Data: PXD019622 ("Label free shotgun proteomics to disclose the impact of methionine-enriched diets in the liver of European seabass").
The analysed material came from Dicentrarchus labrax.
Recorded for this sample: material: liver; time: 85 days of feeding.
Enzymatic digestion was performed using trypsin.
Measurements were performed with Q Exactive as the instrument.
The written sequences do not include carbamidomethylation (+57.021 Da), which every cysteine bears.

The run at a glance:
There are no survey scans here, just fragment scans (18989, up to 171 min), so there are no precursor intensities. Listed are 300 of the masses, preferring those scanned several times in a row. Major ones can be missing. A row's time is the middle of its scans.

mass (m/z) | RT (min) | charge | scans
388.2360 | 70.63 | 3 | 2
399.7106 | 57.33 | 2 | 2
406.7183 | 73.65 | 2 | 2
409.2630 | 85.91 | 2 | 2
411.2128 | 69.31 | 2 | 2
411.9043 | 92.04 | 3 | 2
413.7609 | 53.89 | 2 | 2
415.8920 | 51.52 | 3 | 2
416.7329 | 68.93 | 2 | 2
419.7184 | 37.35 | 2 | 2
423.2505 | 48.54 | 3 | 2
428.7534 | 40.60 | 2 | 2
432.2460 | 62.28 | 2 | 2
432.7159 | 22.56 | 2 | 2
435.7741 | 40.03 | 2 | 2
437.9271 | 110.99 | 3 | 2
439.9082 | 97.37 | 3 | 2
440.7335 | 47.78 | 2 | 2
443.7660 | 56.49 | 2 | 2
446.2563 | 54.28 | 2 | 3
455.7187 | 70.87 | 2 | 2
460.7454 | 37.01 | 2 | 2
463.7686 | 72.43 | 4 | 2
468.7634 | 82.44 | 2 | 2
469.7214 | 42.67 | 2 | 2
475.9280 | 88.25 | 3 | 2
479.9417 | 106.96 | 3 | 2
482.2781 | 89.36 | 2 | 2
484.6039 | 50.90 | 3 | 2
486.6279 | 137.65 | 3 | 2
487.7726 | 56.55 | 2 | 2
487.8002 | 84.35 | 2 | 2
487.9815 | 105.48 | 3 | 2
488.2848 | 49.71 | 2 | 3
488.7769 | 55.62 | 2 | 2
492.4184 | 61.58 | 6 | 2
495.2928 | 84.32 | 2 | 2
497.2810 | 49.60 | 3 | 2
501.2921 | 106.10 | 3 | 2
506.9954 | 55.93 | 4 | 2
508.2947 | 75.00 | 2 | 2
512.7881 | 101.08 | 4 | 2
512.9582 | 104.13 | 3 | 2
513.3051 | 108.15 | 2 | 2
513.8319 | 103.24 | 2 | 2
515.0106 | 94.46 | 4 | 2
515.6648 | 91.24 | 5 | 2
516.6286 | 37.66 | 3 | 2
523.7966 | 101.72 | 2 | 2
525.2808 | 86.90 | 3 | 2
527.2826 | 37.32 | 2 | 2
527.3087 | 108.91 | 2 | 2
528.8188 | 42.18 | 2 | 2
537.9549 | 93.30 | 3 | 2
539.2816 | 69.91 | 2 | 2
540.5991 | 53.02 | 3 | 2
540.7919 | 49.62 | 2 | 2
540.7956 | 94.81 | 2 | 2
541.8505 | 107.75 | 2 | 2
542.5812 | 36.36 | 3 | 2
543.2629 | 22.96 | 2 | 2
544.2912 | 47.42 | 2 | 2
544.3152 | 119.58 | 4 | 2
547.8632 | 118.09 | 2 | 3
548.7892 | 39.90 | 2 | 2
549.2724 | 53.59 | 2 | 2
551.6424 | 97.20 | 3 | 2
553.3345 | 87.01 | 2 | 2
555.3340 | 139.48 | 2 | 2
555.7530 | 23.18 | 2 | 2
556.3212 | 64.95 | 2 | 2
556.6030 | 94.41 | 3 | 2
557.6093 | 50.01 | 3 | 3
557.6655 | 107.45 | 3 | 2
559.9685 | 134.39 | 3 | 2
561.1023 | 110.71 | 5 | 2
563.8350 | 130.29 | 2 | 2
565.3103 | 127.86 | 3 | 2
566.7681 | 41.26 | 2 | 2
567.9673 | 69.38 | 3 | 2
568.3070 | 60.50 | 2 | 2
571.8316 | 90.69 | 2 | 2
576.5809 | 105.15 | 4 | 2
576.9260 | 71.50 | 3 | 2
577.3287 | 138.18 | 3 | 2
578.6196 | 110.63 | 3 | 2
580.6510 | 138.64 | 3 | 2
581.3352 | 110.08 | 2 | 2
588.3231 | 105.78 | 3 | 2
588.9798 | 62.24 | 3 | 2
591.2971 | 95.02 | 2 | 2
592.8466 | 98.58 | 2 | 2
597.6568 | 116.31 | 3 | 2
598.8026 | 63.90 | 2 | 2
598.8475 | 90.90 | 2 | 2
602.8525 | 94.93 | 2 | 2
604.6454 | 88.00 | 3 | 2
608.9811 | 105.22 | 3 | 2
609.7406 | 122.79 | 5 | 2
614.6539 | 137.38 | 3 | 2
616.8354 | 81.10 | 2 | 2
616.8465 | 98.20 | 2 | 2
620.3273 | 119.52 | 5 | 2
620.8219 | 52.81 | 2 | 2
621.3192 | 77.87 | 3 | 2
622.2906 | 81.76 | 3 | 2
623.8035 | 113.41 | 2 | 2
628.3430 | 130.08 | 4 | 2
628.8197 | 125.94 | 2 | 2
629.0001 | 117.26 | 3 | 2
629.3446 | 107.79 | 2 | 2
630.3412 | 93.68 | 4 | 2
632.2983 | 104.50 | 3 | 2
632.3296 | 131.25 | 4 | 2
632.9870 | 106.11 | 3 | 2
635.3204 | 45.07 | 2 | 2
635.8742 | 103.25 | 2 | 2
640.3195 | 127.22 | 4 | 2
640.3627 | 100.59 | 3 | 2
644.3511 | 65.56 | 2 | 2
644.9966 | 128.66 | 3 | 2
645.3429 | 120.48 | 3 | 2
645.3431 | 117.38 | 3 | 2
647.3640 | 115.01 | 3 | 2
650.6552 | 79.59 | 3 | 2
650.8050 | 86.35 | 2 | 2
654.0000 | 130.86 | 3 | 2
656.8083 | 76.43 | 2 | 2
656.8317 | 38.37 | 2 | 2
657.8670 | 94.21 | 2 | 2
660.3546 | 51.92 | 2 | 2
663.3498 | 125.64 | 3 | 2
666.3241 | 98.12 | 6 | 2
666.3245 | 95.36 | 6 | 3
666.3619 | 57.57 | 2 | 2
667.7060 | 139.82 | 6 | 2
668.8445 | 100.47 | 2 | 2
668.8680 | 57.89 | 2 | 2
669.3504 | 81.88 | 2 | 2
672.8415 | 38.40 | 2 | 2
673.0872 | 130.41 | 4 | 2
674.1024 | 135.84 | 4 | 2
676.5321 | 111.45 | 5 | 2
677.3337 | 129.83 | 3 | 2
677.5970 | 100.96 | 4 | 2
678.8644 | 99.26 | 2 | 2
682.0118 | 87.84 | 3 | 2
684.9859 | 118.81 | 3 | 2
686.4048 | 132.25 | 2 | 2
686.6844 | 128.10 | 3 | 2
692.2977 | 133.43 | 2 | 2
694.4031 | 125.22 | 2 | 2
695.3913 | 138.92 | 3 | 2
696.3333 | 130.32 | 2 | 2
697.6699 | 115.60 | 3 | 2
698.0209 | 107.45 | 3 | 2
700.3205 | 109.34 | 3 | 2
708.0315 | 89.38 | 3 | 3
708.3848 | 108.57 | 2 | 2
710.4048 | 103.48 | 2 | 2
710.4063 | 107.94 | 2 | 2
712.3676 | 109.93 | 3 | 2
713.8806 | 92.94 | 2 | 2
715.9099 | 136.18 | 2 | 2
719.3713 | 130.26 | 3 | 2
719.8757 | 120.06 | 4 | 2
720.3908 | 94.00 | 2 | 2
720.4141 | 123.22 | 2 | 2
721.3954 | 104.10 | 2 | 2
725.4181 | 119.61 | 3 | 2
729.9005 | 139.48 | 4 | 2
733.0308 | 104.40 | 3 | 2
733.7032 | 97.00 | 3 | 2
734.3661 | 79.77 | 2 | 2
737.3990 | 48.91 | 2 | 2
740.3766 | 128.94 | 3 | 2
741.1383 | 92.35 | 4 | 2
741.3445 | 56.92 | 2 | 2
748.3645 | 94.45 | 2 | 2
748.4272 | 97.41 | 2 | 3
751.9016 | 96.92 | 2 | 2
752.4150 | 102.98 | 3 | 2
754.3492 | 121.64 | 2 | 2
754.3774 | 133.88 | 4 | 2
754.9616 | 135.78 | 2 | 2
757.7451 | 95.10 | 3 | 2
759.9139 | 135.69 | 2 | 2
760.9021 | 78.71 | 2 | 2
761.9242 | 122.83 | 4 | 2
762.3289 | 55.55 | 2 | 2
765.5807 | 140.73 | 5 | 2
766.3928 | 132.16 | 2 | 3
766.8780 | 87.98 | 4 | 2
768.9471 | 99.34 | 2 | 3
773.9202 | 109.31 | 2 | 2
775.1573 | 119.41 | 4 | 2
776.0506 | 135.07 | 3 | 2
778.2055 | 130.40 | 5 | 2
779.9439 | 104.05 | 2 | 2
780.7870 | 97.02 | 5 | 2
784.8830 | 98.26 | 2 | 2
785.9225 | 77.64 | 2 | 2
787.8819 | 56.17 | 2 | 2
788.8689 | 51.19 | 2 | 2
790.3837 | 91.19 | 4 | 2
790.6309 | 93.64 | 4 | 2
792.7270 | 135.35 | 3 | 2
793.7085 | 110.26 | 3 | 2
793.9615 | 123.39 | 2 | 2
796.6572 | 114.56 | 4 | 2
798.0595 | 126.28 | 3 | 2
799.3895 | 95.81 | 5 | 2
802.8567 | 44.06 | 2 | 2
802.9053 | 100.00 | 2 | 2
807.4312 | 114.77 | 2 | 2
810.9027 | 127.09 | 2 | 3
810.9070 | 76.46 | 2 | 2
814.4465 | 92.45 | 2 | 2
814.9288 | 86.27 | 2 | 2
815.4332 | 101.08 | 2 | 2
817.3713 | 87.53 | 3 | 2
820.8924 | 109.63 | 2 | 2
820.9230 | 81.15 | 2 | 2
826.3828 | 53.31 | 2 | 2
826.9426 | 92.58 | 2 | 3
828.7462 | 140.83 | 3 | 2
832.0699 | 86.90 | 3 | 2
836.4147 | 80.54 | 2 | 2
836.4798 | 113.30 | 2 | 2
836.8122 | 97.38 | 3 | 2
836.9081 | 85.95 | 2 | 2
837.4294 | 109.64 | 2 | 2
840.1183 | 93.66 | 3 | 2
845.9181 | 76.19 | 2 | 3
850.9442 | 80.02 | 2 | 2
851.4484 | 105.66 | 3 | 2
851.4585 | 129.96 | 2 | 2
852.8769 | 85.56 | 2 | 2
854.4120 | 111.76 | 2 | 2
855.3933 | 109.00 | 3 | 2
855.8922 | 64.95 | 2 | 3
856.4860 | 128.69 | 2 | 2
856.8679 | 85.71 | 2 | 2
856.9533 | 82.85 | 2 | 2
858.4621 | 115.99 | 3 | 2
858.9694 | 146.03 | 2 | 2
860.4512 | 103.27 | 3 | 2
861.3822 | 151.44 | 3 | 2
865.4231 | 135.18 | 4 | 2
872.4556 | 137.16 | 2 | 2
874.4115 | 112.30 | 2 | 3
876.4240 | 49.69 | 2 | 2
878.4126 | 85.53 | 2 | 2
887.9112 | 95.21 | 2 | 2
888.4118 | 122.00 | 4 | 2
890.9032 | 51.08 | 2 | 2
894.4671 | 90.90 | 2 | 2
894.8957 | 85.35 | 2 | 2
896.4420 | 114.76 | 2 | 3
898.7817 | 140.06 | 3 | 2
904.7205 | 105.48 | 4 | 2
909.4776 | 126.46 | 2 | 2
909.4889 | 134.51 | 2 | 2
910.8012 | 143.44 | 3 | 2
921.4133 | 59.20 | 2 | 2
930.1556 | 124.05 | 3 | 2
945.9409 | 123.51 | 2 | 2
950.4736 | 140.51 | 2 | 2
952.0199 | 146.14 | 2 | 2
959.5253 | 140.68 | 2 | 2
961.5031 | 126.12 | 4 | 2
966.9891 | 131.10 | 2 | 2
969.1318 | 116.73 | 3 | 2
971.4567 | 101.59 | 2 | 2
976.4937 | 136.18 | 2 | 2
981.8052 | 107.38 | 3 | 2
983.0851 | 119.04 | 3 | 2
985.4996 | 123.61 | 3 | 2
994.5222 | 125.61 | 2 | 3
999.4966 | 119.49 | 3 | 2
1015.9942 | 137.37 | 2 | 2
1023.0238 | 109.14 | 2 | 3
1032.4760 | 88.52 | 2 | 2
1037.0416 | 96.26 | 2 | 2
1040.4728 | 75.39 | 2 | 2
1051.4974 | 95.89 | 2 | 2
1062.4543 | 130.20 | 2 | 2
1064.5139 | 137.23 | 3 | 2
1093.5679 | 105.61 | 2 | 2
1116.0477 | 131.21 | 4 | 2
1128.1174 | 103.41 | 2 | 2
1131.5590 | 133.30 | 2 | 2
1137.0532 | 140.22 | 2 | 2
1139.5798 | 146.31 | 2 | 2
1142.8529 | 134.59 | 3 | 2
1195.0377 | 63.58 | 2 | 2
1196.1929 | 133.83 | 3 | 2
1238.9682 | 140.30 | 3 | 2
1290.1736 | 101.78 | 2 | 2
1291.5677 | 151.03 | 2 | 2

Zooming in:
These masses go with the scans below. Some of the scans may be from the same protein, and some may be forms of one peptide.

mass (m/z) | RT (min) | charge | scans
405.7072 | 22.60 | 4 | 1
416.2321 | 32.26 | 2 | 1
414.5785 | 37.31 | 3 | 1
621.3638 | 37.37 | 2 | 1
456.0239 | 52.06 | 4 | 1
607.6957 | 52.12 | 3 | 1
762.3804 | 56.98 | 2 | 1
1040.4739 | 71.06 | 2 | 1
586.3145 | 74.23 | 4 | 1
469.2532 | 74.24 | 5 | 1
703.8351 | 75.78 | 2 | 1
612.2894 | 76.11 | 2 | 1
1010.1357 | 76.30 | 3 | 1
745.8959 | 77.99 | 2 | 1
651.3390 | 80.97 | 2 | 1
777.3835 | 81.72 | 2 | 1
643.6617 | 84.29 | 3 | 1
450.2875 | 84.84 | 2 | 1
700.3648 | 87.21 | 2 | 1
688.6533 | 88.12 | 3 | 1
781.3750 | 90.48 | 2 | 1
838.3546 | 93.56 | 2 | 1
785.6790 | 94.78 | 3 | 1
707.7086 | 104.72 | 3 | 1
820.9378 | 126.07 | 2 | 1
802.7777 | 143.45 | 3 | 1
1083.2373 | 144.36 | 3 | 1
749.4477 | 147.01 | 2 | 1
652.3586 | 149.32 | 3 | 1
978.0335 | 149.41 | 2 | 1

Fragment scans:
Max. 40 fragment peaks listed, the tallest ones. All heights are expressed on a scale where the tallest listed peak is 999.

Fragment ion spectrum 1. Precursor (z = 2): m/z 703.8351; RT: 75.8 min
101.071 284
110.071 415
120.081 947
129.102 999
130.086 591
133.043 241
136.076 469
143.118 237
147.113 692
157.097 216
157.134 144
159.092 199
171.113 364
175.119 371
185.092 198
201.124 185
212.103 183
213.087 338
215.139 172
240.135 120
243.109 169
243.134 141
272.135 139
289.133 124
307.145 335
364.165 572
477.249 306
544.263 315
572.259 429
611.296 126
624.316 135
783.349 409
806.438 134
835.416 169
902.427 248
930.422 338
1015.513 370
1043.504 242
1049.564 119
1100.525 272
Labelled peaks: {"Imm-F": 120.08, "y1-H2O": 129.10, "y1-NH3": 130.09, "Imm-C(cam)": 133.04, "internal LG-CO": 143.12, "y1": 147.11, "Imm-W": 159.09, "internal LG": 171.11, "internal PN": 212.10, "b2": 272.14, "y2-H2O": 289.13, "y2": 307.15, "y3": 364.17, "y4": 477.25, "a4": 544.26, "b4": 572.26, "y5": 624.32, "b6": 783.35, "y7": 835.42, "a7": 902.43, "b7": 930.42, "a8": 1015.51, "b8": 1043.50, "b9": 1100.53}
Putative peptide: RDNWPNFLGCK
Confidence in the match: 99%
Not ruled out: none found

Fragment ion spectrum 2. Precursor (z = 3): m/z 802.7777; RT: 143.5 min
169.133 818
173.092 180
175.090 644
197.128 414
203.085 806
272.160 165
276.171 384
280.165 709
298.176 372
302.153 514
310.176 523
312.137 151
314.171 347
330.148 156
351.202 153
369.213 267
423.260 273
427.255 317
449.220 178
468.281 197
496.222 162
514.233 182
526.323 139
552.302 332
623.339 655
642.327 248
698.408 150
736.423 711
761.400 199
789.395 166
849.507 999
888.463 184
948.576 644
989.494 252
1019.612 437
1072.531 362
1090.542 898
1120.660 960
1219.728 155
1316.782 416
Labelled peaks: {"internal PV-CO": 169.13, "internal TA": 173.09, "a2": 175.09, "internal PV": 197.13, "b2": 203.09, "internal VTA": 272.16, "internal FK": 276.17, "internal TPV-H2O": 280.17, "internal TPV": 298.18, "b3": 302.15, "y2": 310.18, "internal PMT-H2O": 312.14, "internal LAE": 314.17, "internal PMT": 330.15, "internal PVTA": 369.21, "y3": 423.26, "internal ILAE": 427.26, "b4": 449.22, "internal PVTAV": 468.28, "internal PSPMT": 514.23, "y4": 552.30, "y5": 623.34, "y6": 736.42, "b7": 761.40, "y7": 849.51, "y8": 948.58, "b9": 989.49, "y9": 1019.61, "b10-H2O": 1072.53, "b10": 1090.54, "y10": 1120.66, "y11": 1219.73, "y12": 1316.78}
Putative peptide: AMVFKPSPMTPVTAVILAEIYK
Confidence in the match: 99%
Not ruled out: none found

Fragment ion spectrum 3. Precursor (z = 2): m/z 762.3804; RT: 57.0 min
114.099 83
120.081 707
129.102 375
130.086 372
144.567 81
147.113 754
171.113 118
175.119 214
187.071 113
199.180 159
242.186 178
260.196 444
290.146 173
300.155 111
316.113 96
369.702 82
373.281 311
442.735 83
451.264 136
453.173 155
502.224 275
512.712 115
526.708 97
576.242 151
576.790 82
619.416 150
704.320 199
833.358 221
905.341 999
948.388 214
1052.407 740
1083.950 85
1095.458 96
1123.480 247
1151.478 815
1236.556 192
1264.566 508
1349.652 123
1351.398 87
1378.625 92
Labelled peaks: no ion series assigned
Putative peptide: unassigned
Some peaks fit a peptide that may have been co-isolated: LGEEFDETTPDDR, charge 2, m/z 762.33; its peaks: b2 171.11, y1 175.12, y2 290.15, b3 300.16, y4 502.22, y6 704.32, y7 833.36, y8 948.39, y9 1095.46

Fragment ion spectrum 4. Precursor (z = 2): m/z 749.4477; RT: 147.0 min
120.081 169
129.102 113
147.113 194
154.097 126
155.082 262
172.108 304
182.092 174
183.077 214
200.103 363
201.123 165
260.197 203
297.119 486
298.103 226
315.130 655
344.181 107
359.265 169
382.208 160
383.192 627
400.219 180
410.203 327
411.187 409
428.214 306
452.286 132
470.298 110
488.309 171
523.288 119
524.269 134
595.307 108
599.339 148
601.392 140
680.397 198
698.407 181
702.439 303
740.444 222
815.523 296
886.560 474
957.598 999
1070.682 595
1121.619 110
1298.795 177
Labelled peaks: {"y1-H2O": 129.10, "y1": 147.11, "a2": 172.11, "b2-H2O": 182.09, "b2-NH3": 183.08, "b2": 200.10, "y2": 260.20, "b3-H2O": 297.12, "b3-NH3": 298.10, "b3": 315.13, "internal TLE": 344.18, "y3": 359.27, "a4": 400.22, "b4-H2O": 410.20, "b4-NH3": 411.19, "b4": 428.21, "y4-H2O": 470.30, "y4": 488.31, "b5-H2O": 523.29, "b5-NH3": 524.27, "b6-NH3": 595.31, "y5": 601.39, "y6": 702.44, "precursor-H2O++": 740.44, "y7": 815.52, "y8": 886.56, "y9": 957.60, "y10": 1070.68, "b11-H2O": 1121.62, "y12": 1298.80}
Putative peptide: QADIIAALTLEVLK
Confidence in the match: 99%
Not ruled out: none found

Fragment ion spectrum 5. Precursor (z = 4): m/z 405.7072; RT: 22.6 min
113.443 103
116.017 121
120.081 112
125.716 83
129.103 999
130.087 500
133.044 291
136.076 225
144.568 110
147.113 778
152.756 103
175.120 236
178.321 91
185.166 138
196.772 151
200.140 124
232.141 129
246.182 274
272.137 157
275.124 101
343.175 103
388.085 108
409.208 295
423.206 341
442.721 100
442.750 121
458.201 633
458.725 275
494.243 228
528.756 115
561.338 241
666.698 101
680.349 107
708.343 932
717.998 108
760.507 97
Labelled peaks: {"y1-H2O": 129.10, "y1-NH3": 130.09, "Imm-C(cam)": 133.04, "y1": 147.11, "y2": 246.18, "b2": 272.14, "internal HH": 275.12, "b3": 343.18, "b7++": 423.21, "b4": 458.20, "b8++": 458.73, "b9++": 494.24, "a6": 680.35, "b6": 708.34}
Putative peptide: RDADLHHAACNIVK
Confidence in the match: 99%
Not ruled out: none found

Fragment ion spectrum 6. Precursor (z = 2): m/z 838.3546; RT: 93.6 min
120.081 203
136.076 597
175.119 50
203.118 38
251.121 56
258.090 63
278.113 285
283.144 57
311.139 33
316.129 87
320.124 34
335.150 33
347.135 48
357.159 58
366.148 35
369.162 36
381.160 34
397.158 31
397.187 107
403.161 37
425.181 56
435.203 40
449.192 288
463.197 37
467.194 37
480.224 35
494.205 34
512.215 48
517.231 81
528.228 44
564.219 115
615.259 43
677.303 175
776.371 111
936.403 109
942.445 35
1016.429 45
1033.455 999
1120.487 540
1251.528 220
Labelled peaks: {"Imm-F": 120.08, "Imm-Y": 136.08, "y1": 175.12, "internal PC": 258.09, "b3": 278.11, "internal YF-CO": 283.14, "internal YF": 311.14, "y2": 335.15, "internal PCV": 357.16, "internal FMS": 366.15, "a4": 397.19, "b4": 425.18, "y3": 449.19, "internal FMSP": 463.20, "y8++": 517.23, "y4": 564.22, "y5": 677.30, "y6": 776.37, "y7": 936.40, "y8-NH3": 1016.43, "y8": 1033.46, "y9": 1120.49, "y10": 1251.53}
Putative peptide: GGYFMSPCVLDNCR
Confidence in the match: 99%
Not ruled out: none found

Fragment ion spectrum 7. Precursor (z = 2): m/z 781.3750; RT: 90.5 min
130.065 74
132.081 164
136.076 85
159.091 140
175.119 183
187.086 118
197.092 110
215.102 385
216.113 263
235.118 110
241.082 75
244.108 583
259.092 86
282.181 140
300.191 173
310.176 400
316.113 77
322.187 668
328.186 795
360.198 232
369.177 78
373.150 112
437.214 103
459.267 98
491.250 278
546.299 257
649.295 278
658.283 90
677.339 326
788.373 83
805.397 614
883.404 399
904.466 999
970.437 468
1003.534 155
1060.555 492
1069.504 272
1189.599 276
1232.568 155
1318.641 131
Labelled peaks: {"Imm-W": 159.09, "y1": 175.12, "a2": 216.11, "internal EE-H2O": 241.08, "b2": 244.11, "internal EE": 259.09, "internal EEG": 316.11, "y3": 360.20, "b3": 373.15, "y4": 459.27, "y5": 546.30, "b6": 658.28, "y6": 677.34, "y7-NH3": 788.37, "y7": 805.40, "y8": 904.47, "y9": 1003.53, "y10": 1060.56, "y11": 1189.60, "y12": 1318.64}
Putative peptide: GWEEGVVQMSVGQR
Confidence in the match: 99%
Not ruled out: none found

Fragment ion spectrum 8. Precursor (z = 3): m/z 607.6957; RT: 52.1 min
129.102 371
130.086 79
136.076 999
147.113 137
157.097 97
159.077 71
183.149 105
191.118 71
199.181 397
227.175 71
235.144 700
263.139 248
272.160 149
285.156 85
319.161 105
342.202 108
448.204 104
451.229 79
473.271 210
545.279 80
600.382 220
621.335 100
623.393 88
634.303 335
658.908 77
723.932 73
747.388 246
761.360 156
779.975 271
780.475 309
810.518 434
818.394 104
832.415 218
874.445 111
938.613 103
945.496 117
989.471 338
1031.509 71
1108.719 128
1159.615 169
Labelled peaks: {"y1-H2O": 129.10, "y1-NH3": 130.09, "Imm-Y": 136.08, "y1": 147.11, "a2": 235.14, "b2": 263.14, "internal VLE": 342.20, "internal LEAH": 451.23, "y5": 600.38, "y11++": 623.39, "y12++": 658.91, "y14++": 779.98, "y14++ isotope": 780.48, "y7": 810.52, "y8": 938.61, "y10": 1108.72}
Putative peptide: YVLEAHGLKPISLRPK
Confidence in the match: 99%
Not ruled out: none found

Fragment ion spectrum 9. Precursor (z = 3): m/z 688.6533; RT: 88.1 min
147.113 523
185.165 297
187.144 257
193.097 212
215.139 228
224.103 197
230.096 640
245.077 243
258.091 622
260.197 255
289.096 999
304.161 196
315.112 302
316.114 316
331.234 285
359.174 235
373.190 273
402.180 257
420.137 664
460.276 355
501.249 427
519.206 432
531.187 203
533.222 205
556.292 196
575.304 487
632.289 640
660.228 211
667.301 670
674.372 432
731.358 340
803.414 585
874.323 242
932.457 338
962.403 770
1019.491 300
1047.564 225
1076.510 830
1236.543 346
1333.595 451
Labelled peaks: {"y1": 147.11, "a2": 185.17, "internal PC-CO": 230.10, "internal DE": 245.08, "internal PC": 258.09, "y2": 260.20, "internal CQ": 289.10, "internal PCG": 315.11, "internal DEA": 316.11, "y3": 331.23, "internal QMV": 359.17, "b3": 373.19, "internal LCQ": 402.18, "internal CQM": 420.14, "y4": 460.28, "b4": 501.25, "internal CQMV": 519.21, "internal PCGSE": 531.19, "internal LCQM": 533.22, "y5": 575.30, "b5": 632.29, "internal PCGSEE": 660.23, "y12++": 667.30, "y6": 674.37, "b6": 731.36, "y7": 803.41, "y8": 932.46, "y9": 1019.49, "y10": 1076.51, "y11": 1236.54, "y12": 1333.60}
Putative peptide: VLCQMVPCGSEEVDEAIK
Confidence in the match: 99%
Not ruled out: none found

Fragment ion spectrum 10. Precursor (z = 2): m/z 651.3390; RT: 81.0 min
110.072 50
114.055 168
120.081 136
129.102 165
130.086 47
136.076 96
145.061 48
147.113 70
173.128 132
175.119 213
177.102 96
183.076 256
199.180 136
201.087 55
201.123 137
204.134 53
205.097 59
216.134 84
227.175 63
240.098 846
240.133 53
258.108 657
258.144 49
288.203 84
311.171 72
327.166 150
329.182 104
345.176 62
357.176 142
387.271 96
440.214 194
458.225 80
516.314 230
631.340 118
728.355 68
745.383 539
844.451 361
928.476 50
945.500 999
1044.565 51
Labelled peaks: {"b1": 114.06, "internal SG": 145.06, "internal VT-CO": 173.13, "y1": 175.12, "b2-H2O": 183.08, "b2": 201.09, "internal VT": 201.12, "b3-H2O": 240.10, "internal GVT-H2O": 240.13, "b3": 258.11, "internal GVT": 258.14, "y2": 288.20, "a4": 329.18, "internal SGVT": 345.18, "b4": 357.18, "y3": 387.27, "b5-H2O": 440.21, "b5": 458.23, "y4": 516.31, "y5": 631.34, "y6-NH3": 728.36, "y6": 745.38, "y7": 844.45, "y8-NH3": 928.48, "y8": 945.50, "y9": 1044.57}
Putative peptide: [Acetyl]-ASGVTVNDEVIR
Confidence in the match: 99%
Not ruled out: none found

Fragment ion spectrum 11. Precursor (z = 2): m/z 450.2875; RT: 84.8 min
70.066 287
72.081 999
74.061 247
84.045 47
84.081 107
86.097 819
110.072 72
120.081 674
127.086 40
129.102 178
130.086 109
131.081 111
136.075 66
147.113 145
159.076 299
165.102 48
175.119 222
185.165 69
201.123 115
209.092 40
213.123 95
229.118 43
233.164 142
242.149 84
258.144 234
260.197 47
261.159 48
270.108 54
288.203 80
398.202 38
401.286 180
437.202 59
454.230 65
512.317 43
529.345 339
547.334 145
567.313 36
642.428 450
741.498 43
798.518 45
Labelled peaks: {"Imm-V": 72.08, "a1": 74.06, "Imm-Q-NH3": 84.05, "Imm-L/I": 86.10, "a2": 131.08, "b2": 159.08, "y1": 175.12, "internal LQ": 242.15, "b3": 258.14, "y2": 288.20, "y3": 401.29, "y4-NH3": 512.32, "y4": 529.35, "y5": 642.43, "y6": 741.50, "y7": 798.52}
Putative peptide: TGVLQLLR
Confidence in the match: 99%
Not ruled out: none found

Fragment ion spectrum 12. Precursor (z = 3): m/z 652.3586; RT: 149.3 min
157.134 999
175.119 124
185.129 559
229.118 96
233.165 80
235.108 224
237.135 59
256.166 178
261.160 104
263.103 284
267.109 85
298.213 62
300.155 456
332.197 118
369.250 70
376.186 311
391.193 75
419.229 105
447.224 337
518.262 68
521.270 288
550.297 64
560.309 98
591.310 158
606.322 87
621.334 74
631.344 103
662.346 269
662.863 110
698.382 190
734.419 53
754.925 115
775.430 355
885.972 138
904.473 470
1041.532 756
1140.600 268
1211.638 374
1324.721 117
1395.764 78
Labelled peaks: {"a2": 157.13, "y1": 175.12, "b2": 185.13, "internal LD": 229.12, "internal FL-CO": 233.17, "internal DF-CO": 235.11, "internal VH": 237.14, "internal AIA": 256.17, "internal FL": 261.16, "internal DF": 263.10, "internal HE": 267.11, "internal LAI": 298.21, "b3": 300.16, "internal FLA": 332.20, "internal LAIA": 369.25, "internal LDF": 376.19, "y3": 391.19, "a4": 419.23, "b4": 447.22, "y9++": 521.27, "b5": 560.31, "y5": 591.31, "y11++": 606.32, "b6": 631.34, "y6": 662.35, "y12++": 662.86, "y13++": 698.38, "y14++": 754.93, "y7": 775.43, "y16++": 885.97, "y8": 904.47, "y9": 1041.53, "y10": 1140.60, "y11": 1211.64, "y12": 1324.72, "y13": 1395.76}
Putative peptide: ALDFLAIAVHELASISER
Confidence in the match: 99%
Not ruled out: none found

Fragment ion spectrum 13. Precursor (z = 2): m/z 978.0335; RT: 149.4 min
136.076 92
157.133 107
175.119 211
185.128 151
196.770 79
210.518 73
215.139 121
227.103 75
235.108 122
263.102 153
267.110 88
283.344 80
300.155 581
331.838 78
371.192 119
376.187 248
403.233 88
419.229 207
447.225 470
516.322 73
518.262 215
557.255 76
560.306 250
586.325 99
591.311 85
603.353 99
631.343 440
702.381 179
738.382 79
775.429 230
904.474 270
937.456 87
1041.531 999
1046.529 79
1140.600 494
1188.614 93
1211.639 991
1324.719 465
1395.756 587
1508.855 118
Same neutral mass as scan 12, in a different charge state and at about the same time. Shared peaks include scan 12's y5, y7, y8, y9, y10, y11, y12 and y13.
Labelled peaks: {"a2": 157.13, "y1": 175.12, "b2": 185.13, "internal DF-CO": 235.11, "internal DF": 263.10, "internal HE": 267.11, "b3": 300.16, "internal LDF": 376.19, "a4": 419.23, "b4": 447.23, "b5": 560.31, "y5": 591.31, "a6": 603.35, "b6": 631.34, "y7": 775.43, "y8": 904.47, "y9": 1041.53, "y10": 1140.60, "y11": 1211.64, "y12": 1324.72, "y13": 1395.76, "y14": 1508.86}
Putative peptide: ALDFLAIAVHELASISER
Confidence in the match: 99%
Not ruled out: none found

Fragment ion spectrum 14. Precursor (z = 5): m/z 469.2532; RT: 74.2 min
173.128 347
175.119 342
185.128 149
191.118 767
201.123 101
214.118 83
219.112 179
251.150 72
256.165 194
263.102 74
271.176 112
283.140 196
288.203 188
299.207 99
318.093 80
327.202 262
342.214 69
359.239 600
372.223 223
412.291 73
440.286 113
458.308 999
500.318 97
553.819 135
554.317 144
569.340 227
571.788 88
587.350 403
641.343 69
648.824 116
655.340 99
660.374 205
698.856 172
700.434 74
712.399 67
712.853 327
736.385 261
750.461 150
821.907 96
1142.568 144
Labelled peaks: {"y1": 175.12, "internal AL": 185.13, "a2": 191.12, "b2": 219.11, "internal IH": 251.15, "internal FD": 263.10, "y2-NH3": 271.18, "internal PGQ": 283.14, "y2": 288.20, "internal DSD": 318.09, "y3-NH3": 342.21, "y3": 359.24, "y4": 458.31, "y5-H2O": 569.34, "y5": 587.35, "y6": 700.43, "b15++": 821.91}
Putative peptide: AFDSDIHALRPHPGQIEVALR
Confidence in the match: 90%
Not ruled out: none found

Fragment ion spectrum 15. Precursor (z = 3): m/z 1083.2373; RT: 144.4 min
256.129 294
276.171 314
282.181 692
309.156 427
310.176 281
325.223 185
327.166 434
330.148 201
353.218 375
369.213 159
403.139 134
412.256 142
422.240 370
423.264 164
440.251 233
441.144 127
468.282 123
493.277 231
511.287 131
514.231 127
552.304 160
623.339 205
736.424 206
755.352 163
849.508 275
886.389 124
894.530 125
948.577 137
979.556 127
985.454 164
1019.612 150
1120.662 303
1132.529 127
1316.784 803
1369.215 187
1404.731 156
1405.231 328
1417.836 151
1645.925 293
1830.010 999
Against scan 2, the neutral mass is about 841.38 Da heavier. Shared peaks include that scan's y4, y5, y6, y7, y8, y9, y10 and y12.
Labelled peaks: {"b3": 256.13, "internal FK": 276.17, "internal PAL": 282.18, "b4-H2O": 309.16, "y2": 310.18, "b4": 327.17, "internal PMT": 330.15, "internal APAL": 353.22, "internal PVTA": 369.21, "internal ACGN": 403.14, "a5": 412.26, "b5-H2O": 422.24, "y3": 423.26, "b5": 440.25, "internal PVTAV": 468.28, "b6-H2O": 493.28, "b6": 511.29, "internal PSPMT": 514.23, "y4": 552.30, "y5": 623.34, "y6": 736.42, "y7": 849.51, "y8": 948.58, "y18++": 979.56, "y9": 1019.61, "y10": 1120.66, "y12": 1316.78, "y25++": 1369.22, "y26++": 1404.73, "y26++ isotope": 1405.23, "y13": 1417.84, "y15": 1645.93, "y17": 1830.01}
Putative peptide: SAPALACGNAMVFKPSPMTPVTAVILAEIYK
Confidence in the match: 99%
Not ruled out: none found

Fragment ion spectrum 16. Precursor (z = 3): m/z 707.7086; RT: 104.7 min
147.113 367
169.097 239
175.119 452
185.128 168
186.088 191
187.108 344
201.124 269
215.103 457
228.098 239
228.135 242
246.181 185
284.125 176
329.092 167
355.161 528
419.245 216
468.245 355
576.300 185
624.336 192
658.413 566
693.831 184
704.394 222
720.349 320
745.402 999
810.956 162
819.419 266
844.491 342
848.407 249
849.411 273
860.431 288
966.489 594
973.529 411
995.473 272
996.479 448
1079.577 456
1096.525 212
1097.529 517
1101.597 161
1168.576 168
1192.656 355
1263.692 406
Labelled peaks: {"y1": 147.11, "y2": 246.18, "y5": 576.30, "y6": 704.39, "y7": 819.42, "y8": 966.49, "y9": 1079.58, "y10": 1192.66, "y11": 1263.69}
Putative peptide: VGQGCATALALLFDKDQSVK
Confidence in the match: 90%
Not ruled out: none found
Probably co-isolated: SGTATFQWDIMR, charge 2, m/z 706.83; its peaks: y1 175.12, y3 419.25, y5 720.35, y6 848.41, y7 995.47, y8 1096.53

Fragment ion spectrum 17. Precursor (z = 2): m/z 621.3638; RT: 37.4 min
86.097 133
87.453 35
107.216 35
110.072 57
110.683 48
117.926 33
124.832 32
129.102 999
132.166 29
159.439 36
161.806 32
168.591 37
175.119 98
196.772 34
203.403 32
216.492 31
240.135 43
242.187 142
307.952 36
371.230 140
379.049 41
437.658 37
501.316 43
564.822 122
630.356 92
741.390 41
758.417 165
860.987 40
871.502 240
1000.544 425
Labelled peaks: {"Imm-L/I": 86.10, "y1": 175.12, "b2": 242.19, "b3": 371.23, "y4": 501.32, "y9++": 564.82, "y5": 630.36, "y6-NH3": 741.39, "y6": 758.42, "y7": 871.50, "y8": 1000.54}
Putative peptide: LKELQENLVR
Confidence in the match: 99%
Not ruled out: none found

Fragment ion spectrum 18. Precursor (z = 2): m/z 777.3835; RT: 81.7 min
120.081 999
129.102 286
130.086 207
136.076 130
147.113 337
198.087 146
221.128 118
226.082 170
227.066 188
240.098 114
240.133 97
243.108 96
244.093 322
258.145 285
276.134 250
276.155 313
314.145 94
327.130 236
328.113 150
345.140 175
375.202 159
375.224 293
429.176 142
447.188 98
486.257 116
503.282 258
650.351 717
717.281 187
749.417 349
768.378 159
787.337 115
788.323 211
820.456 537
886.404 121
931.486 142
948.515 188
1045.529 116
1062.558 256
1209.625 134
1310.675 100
Labelled peaks: {"Imm-F": 120.08, "y1-H2O": 129.10, "y1-NH3": 130.09, "y1": 147.11, "b2-H2O": 226.08, "b2-NH3": 227.07, "internal NQ": 243.11, "b2": 244.09, "y2-H2O": 258.15, "internal FQ": 276.13, "y2": 276.16, "internal NQA": 314.15, "b3-H2O": 327.13, "b3-NH3": 328.11, "b3": 345.14, "internal VFQ": 375.20, "y3": 375.22, "y4-NH3": 486.26, "y4": 503.28, "y5": 650.35, "b6-NH3": 717.28, "y6": 749.42, "precursor-H2O++": 768.38, "b7-H2O": 787.34, "b7-NH3": 788.32, "y7": 820.46, "b8-H2O": 886.40, "y8-NH3": 931.49, "y8": 948.52, "y9-NH3": 1045.53, "y9": 1062.56, "y10": 1209.63, "y11": 1310.68}
Putative peptide: QDTFNQAVFQVEK
Confidence in the match: 99%
Not ruled out: none found

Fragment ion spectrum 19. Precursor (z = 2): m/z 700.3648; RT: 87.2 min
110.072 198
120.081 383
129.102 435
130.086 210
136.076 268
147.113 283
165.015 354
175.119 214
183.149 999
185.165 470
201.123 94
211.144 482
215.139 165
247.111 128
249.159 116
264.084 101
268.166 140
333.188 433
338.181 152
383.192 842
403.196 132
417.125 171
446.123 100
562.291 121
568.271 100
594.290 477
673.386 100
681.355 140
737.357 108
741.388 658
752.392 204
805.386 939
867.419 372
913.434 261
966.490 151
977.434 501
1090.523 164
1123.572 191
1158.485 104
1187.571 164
Labelled peaks: {"y1": 175.12, "a2": 185.17, "internal PLG": 268.17, "y3": 333.19, "internal PLGD": 383.19, "y7++": 403.20, "y11-CH4SO++": 562.29, "y11++": 594.29, "y7-CH4SO": 741.39, "y7": 805.39, "y9-CH4SO": 913.43, "y9": 977.43, "y10": 1090.52, "y11-CH4SO": 1123.57, "y11": 1187.57}
Putative peptide: VIPLGDPM[Oxidation]LDGTR
Confidence in the match: 99%
Not ruled out: none found

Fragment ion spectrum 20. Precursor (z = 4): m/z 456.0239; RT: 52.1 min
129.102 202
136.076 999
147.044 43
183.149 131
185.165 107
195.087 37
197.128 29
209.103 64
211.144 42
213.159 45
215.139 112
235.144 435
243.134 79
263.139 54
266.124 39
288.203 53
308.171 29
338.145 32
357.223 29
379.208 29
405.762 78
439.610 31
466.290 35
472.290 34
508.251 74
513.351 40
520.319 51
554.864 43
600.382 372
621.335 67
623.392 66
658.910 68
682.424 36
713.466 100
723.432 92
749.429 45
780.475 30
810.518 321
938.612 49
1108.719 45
Same neutral mass as scan 8, in a different charge state and at about the same time. The peaks in common include that scan's b2, y5, y7, y8, y10, y11++ and y12++.
Labelled peaks: {"y1-H2O": 129.10, "Imm-Y": 136.08, "internal PI-CO": 183.15, "internal VL-CO": 185.17, "internal HG": 195.09, "internal AH": 209.10, "internal PI": 211.14, "internal VL": 213.16, "internal LE-CO": 215.14, "a2": 235.14, "internal LE": 243.13, "b2": 263.14, "internal AHG": 266.12, "internal HGL": 308.17, "internal EAH": 338.15, "internal SLR": 357.22, "internal AHGL": 379.21, "y7++": 405.76, "y12+++": 439.61, "y4": 513.35, "y14+++": 520.32, "y10++": 554.86, "y5": 600.38, "y11++": 623.39, "y12++": 658.91, "y6": 713.47, "y13++": 723.43, "y7": 810.52, "y8": 938.61, "y10": 1108.72}
Putative peptide: YVLEAHGLKPISLRPK
Confidence in the match: 99%
Not ruled out: none found

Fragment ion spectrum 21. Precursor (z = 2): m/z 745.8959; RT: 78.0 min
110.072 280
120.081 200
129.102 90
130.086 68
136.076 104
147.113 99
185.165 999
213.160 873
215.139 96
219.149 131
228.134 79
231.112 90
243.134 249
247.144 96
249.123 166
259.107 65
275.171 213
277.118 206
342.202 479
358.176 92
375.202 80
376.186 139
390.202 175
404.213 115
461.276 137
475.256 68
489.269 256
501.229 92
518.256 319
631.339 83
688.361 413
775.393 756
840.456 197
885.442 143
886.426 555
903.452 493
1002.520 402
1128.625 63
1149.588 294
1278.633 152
Labelled peaks: {"Imm-F": 120.08, "y1-H2O": 129.10, "y1-NH3": 130.09, "y1": 147.11, "a2": 185.17, "b2": 213.16, "internal LE-CO": 215.14, "internal FV-CO": 219.15, "internal VQ": 228.13, "internal LE": 243.13, "internal FV": 247.14, "internal EF-CO": 249.12, "internal EF-H2O": 259.11, "y3": 275.17, "internal EF": 277.12, "b3": 342.20, "internal EFV-H2O": 358.18, "internal FVQ": 375.20, "internal EFV": 376.19, "internal LEF": 390.20, "y4": 404.21, "a4": 461.28, "b4": 489.27, "y5-NH3": 501.23, "y5": 518.26, "y6": 631.34, "y7": 688.36, "y8": 775.39, "y9-H2O": 885.44, "y9-NH3": 886.43, "y9": 903.45, "y10": 1002.52, "y11": 1149.59, "y12": 1278.63}
Putative peptide: VLEFVQSGINEGAK
Confidence in the match: 99%
Not ruled out: none found

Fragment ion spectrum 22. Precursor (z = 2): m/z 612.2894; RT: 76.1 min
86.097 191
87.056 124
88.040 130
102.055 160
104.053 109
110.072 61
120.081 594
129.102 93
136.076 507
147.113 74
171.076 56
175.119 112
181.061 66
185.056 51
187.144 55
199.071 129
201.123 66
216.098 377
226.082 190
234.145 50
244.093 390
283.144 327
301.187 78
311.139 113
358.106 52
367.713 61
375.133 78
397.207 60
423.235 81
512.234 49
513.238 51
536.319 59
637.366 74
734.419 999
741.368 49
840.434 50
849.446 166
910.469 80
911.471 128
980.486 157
Labelled peaks: {"Imm-L/I": 86.10, "a1": 87.06, "Imm-D": 88.04, "Imm-E": 102.06, "Imm-M": 104.05, "Imm-F": 120.08, "y1": 175.12, "a2": 216.10, "b2-H2O": 226.08, "b2": 244.09, "b3-NH3": 358.11, "y6++": 367.71, "b3": 375.13, "y3": 423.24, "y4": 536.32, "y5": 637.37, "y6": 734.42, "y7": 849.45, "y8": 980.49}
Putative peptide: NEMDPTLTFR
Confidence in the match: 99%
Not ruled out: none found

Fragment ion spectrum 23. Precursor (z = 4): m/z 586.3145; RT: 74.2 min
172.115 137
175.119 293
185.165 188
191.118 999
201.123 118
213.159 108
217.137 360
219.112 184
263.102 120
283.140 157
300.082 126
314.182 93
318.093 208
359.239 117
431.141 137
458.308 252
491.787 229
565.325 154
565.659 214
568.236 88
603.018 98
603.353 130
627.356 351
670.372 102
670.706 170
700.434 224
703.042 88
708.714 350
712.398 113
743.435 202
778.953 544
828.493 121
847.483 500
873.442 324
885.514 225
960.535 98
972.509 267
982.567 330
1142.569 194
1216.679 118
Same neutral mass as scan 14, in a different charge state and at about the same time. Recurring here: that scan's b2, y1, y3, y4 and y6.
Labelled peaks: {"y1": 175.12, "a2": 191.12, "b2": 219.11, "internal FD": 263.10, "internal PGQ": 283.14, "internal DSD-H2O": 300.08, "internal DSD": 318.09, "y3": 359.24, "y4": 458.31, "y9++": 491.79, "y15+++": 565.33, "y15+++ isotope": 565.66, "y16+++": 603.02, "y16+++ isotope": 603.35, "y18+++": 670.37, "y18+++ isotope": 670.71, "y6": 700.43, "y19+++": 708.71, "y13++": 743.44, "y14++": 778.95, "y7": 828.49, "y15++": 847.48, "y8": 885.51, "y9": 982.57, "y11": 1216.68}
Putative peptide: AFDSDIHALRPHPGQIEVALR
Confidence in the match: 99%
Not ruled out: none found

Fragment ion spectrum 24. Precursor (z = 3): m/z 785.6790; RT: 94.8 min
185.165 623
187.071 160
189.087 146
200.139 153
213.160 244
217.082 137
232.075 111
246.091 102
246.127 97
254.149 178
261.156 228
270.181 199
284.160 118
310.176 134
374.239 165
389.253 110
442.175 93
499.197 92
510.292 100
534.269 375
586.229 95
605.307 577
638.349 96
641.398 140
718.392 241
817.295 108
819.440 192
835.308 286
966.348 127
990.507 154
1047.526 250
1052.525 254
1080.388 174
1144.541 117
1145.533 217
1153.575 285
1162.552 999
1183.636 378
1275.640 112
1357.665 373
Labelled peaks: {"b2": 187.07, "internal CA": 232.08, "internal MN": 246.09, "y2": 261.16, "y3": 374.24, "b4-H2O": 442.18, "b5-H2O": 499.20, "y4": 534.27, "b6-H2O": 586.23, "y5": 605.31, "y6": 718.39, "b8-H2O": 817.30, "y7": 819.44, "b8": 835.31, "b9": 966.35, "y9": 990.51, "y10": 1047.53, "b10": 1080.39, "y11-H2O": 1144.54, "y11-NH3": 1145.53, "y11": 1162.55, "y12": 1275.64}
Putative peptide: EGICGSCAMNIN[Deamidated]GGNTLACLNK
Confidence in the match: 99%
Not ruled out: none found

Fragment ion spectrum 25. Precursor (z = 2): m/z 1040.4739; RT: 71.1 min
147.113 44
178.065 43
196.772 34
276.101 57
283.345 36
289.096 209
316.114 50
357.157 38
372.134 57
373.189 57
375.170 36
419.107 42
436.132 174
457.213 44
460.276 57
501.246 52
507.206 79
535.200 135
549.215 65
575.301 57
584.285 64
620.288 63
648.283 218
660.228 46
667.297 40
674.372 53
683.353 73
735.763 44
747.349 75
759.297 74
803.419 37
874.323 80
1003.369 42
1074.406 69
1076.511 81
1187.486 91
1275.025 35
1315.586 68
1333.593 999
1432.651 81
Relative to scan 9, this peptide measures about 16.00 Da heavier. Recurring here: that scan's y1, y4, y5, y6, y7, y10, y12 and y12++. Shifted by that mass: that scan's b5 to 648.28, b6 to 747.35.
Labelled peaks: {"y1": 147.11, "internal QM[Oxidation]": 276.10, "internal CQ": 289.10, "internal DEA": 316.11, "internal VPC": 357.16, "b3": 373.19, "internal QM[Oxidation]V": 375.17, "internal CQM[Oxidation]": 436.13, "y4": 460.28, "b4": 501.25, "internal CQM[Oxidation]V": 535.20, "internal LCQM[Oxidation]": 549.22, "y5": 575.30, "b5-CH4SO": 584.29, "a5": 620.29, "b5": 648.28, "internal PCGSEE": 660.23, "y12++": 667.30, "y6": 674.37, "b6-CH4SO": 683.35, "b6": 747.35, "y7": 803.42, "y10": 1076.51, "y12-H2O": 1315.59, "y12": 1333.59, "y13": 1432.65}
Putative peptide: VLCQM[Oxidation]VPCGSEEVDEAIK
Confidence in the match: 99%
Not ruled out: none found

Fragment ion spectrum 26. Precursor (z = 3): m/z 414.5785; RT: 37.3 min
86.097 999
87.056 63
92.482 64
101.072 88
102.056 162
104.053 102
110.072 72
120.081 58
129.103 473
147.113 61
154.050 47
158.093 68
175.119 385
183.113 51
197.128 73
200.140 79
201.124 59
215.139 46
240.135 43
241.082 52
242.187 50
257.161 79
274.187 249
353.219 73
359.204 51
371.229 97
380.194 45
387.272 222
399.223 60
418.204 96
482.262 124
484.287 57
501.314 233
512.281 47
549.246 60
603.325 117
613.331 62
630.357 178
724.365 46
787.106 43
The same neutral mass as scan 17, at another charge and at about the same time. The peaks in common include scan 17's b2, b3, y1, y4 and y5.
Labelled peaks: {"Imm-L/I": 86.10, "Imm-N": 87.06, "Imm-Q": 101.07, "Imm-E": 102.06, "y1-NH3": 158.09, "y1": 175.12, "b2": 242.19, "y2-NH3": 257.16, "y2": 274.19, "b3-H2O": 353.22, "b3": 371.23, "y3": 387.27, "y4-NH3": 484.29, "y4": 501.31, "y5-NH3": 613.33, "y5": 630.36}
Putative peptide: LKELQENLVR
Confidence in the match: 98%
Not ruled out: none found

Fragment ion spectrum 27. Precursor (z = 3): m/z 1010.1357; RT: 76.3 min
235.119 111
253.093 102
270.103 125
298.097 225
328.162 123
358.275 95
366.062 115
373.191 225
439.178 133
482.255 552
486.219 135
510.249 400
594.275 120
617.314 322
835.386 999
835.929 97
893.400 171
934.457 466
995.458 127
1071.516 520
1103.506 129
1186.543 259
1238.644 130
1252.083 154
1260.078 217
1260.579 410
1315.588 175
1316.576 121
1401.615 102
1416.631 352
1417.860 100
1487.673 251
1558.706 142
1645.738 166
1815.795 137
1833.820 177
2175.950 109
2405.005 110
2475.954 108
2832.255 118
Labelled peaks: {"internal HP": 235.12, "internal DH": 253.09, "internal CH-CO": 270.10, "internal CH": 298.10, "b3": 373.19, "a4": 482.26, "internal PSSVD": 486.22, "b4": 510.25, "y6": 617.31, "y8": 835.39, "y9": 934.46, "b9": 995.46, "y10": 1071.52, "y11": 1186.54, "y25++": 1260.08, "y25++ isotope": 1260.58, "y12": 1315.59, "y13": 1416.63, "y14": 1487.67, "y15": 1558.71, "y16": 1645.74, "y18-H2O": 1815.80, "y18": 1833.82}
Putative peptide: VLCHPSSVDSLSTSAATEDHVSMGGWAAR
Confidence in the match: 99%
Not ruled out: none found

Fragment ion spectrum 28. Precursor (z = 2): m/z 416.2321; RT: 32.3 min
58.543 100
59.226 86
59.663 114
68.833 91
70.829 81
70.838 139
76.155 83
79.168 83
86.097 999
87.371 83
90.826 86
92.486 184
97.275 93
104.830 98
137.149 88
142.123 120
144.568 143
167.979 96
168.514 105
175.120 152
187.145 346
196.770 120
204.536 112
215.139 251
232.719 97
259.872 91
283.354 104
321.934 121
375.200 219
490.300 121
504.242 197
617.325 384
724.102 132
Labelled peaks: {"Imm-L/I": 86.10, "y1": 175.12, "a2": 187.15, "b2": 215.14, "y3": 375.20, "y4": 504.24, "y5": 617.33}
Putative peptide: LTLEAER
Confidence in the match: 95%
Not ruled out: none found

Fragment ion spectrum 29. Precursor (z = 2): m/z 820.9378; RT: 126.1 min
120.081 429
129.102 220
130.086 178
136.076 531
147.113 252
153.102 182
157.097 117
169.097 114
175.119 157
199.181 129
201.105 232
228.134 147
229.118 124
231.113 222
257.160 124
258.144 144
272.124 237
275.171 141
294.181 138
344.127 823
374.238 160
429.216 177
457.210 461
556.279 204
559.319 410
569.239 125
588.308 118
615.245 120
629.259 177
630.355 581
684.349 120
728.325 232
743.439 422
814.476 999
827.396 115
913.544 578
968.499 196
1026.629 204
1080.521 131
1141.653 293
Labelled peaks: {"a2": 129.10, "y1-NH3": 130.09, "y1": 147.11, "b2": 157.10, "internal QV": 228.13, "internal DL": 229.12, "y2-H2O": 257.16, "y2-NH3": 258.14, "b3": 272.12, "y2": 275.17, "internal DPM": 344.13, "y3": 374.24, "internal PMDL": 457.21, "internal PMDLV": 556.28, "y5": 559.32, "b6": 615.25, "y6": 630.36, "b7": 728.33, "y7": 743.44, "y8": 814.48, "b8": 827.40, "y9": 913.54, "y10": 1026.63, "y11": 1141.65}
Putative peptide: VGDPMDLVALAGQVQK
Confidence in the match: 99%
Not ruled out: none found

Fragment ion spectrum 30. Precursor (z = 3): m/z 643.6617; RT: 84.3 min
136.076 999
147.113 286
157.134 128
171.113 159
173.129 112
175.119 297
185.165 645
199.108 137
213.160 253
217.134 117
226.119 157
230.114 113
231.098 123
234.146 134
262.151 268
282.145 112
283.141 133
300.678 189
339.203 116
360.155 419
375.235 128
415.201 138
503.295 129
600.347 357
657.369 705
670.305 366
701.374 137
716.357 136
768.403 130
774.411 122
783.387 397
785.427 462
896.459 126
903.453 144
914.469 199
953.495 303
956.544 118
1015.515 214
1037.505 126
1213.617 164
Labelled peaks: {"internal PT-CO": 171.11, "y1": 175.12, "a2": 185.17, "internal PT": 199.11, "b2": 213.16, "internal PQ": 226.12, "internal TE": 231.10, "y2": 262.15, "internal QGP": 283.14, "y5++": 300.68, "b4-H2O": 339.20, "internal PFD": 360.16, "y3": 375.24, "y4": 503.30, "y5": 600.35, "y6": 657.37, "b7": 716.36, "y7-NH3": 768.40, "y7": 785.43, "b9-H2O": 896.46, "b9": 914.47, "b10": 1015.52, "y11": 1213.62}
Putative peptide: IVGSPFDPTTEQGPQISR
Confidence in the match: 99%
Not ruled out: none found

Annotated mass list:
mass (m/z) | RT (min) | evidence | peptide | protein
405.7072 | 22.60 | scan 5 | RDADLHHAACNIVK | cunh1orf50
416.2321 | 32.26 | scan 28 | LTLEAER | hal
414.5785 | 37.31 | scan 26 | LKELQENLVR | hal
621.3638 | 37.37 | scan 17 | LKELQENLVR | hal
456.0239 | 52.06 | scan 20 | YVLEAHGLKPISLRPK | hal
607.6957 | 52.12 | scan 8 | YVLEAHGLKPISLRPK | hal
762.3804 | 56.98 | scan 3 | unknown | -
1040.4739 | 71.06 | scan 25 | VLCQM[Oxidation]VPCGSEEVDEAIK | Aldehyde dehydrogenase 9 family, member A1a, tandem duplicate 2 (A0A8P4JYZ5)
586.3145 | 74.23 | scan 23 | AFDSDIHALRPHPGQIEVALR | hal
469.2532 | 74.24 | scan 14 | AFDSDIHALRPHPGQIEVALR | hal
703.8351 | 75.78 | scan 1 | RDNWPNFLGCK | ndufb7
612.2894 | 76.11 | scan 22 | NEMDPTLTFR | sdhb
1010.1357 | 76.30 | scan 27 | VLCHPSSVDSLSTSAATEDHVSMGGWAAR | hal
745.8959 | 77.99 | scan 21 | VLEFVQSGINEGAK | Aldehyde dehydrogenase 1 family, member A2 (A0A8C4GT73)
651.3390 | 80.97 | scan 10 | [Acetyl]-ASGVTVNDEVIR | cfl2
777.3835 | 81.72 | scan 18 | QDTFNQAVFQVEK | naglu
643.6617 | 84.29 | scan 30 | IVGSPFDPTTEQGPQISR | Aldehyde dehydrogenase 1 family, member A2 (A0A8C4GT73)
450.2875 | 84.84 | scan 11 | TGVLQLLR | Histamine N-methyltransferase (A0A8C4HZB9)
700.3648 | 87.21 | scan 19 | VIPLGDPM[Oxidation]LDGTR | Aldehyde dehydrogenase 9 family, member A1a, tandem duplicate 2 (A0A8P4JYZ5)
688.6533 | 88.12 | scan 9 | VLCQMVPCGSEEVDEAIK | Aldehyde dehydrogenase 9 family, member A1a, tandem duplicate 2 (A0A8P4JYZ5)
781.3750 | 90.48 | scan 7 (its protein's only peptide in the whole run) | GWEEGVVQMSVGQR | fkbp1ab (rests on one peptide)
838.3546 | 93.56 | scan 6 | GGYFMSPCVLDNCR | Aldehyde dehydrogenase 9 family, member A1a, tandem duplicate 2 (A0A8P4JYZ5)
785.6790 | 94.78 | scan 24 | EGICGSCAMNIN[Deamidated]GGNTLACLNK | sdhb
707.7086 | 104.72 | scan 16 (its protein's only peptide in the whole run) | VGQGCATALALLFDKDQSVK | prorsd1 (rests on one peptide)
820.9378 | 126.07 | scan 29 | VGDPMDLVALAGQVQK | cunh1orf50
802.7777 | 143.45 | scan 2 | AMVFKPSPMTPVTAVILAEIYK | Aldehyde dehydrogenase 9 family, member A1a, tandem duplicate 2 (A0A8P4JYZ5)
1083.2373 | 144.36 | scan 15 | SAPALACGNAMVFKPSPMTPVTAVILAEIYK | Aldehyde dehydrogenase 9 family, member A1a, tandem duplicate 2 (A0A8P4JYZ5)
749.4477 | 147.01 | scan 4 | QADIIAALTLEVLK | hal
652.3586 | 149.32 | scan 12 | ALDFLAIAVHELASISER | hal
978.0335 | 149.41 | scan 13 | ALDFLAIAVHELASISER | hal

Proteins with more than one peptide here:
- Scans 2, 6, 9, 15, 19 and 25: 5 peptides of Aldehyde dehydrogenase 9 family, member A1a, tandem duplicate 2 (LOC127350611, A0A8P4JYZ5). These scans cover residues 91-108, 219-249, 366-378 and 421-434 of its 546 residues.
- Scans 4, 8, 12, 13, 14, 17, 20, 23, 26, 27 and 28: 7 peptides of Histidine ammonia-lyase (hal, A0A8C4IAH0). These scans cover residues 138-144, 183-192, 285-300, 329-342, 347-367, 452-469 and 512-540 of its 654 residues.
- Scans 5 and 29: 2 peptides of Chromosome 1 open reading frame 50 (cunh1orf50, E6ZGA2). These scans cover residues 40-55 and 91-104 of its 189 residues.
- Scans 21 and 30: 2 peptides of Aldehyde dehydrogenase 1 family, member A2 (A0A8C4GT73). These scans cover residues 376-393 and 399-412 of its 546 residues.
- Scans 22 and 24: 2 peptides of Succinate dehydrogenase [ubiquinone] iron-sulfur subunit, mitochondrial (sdhb, A0A8C4EEV7). These scans cover residues 87-96 and 101-122 of its 287 residues.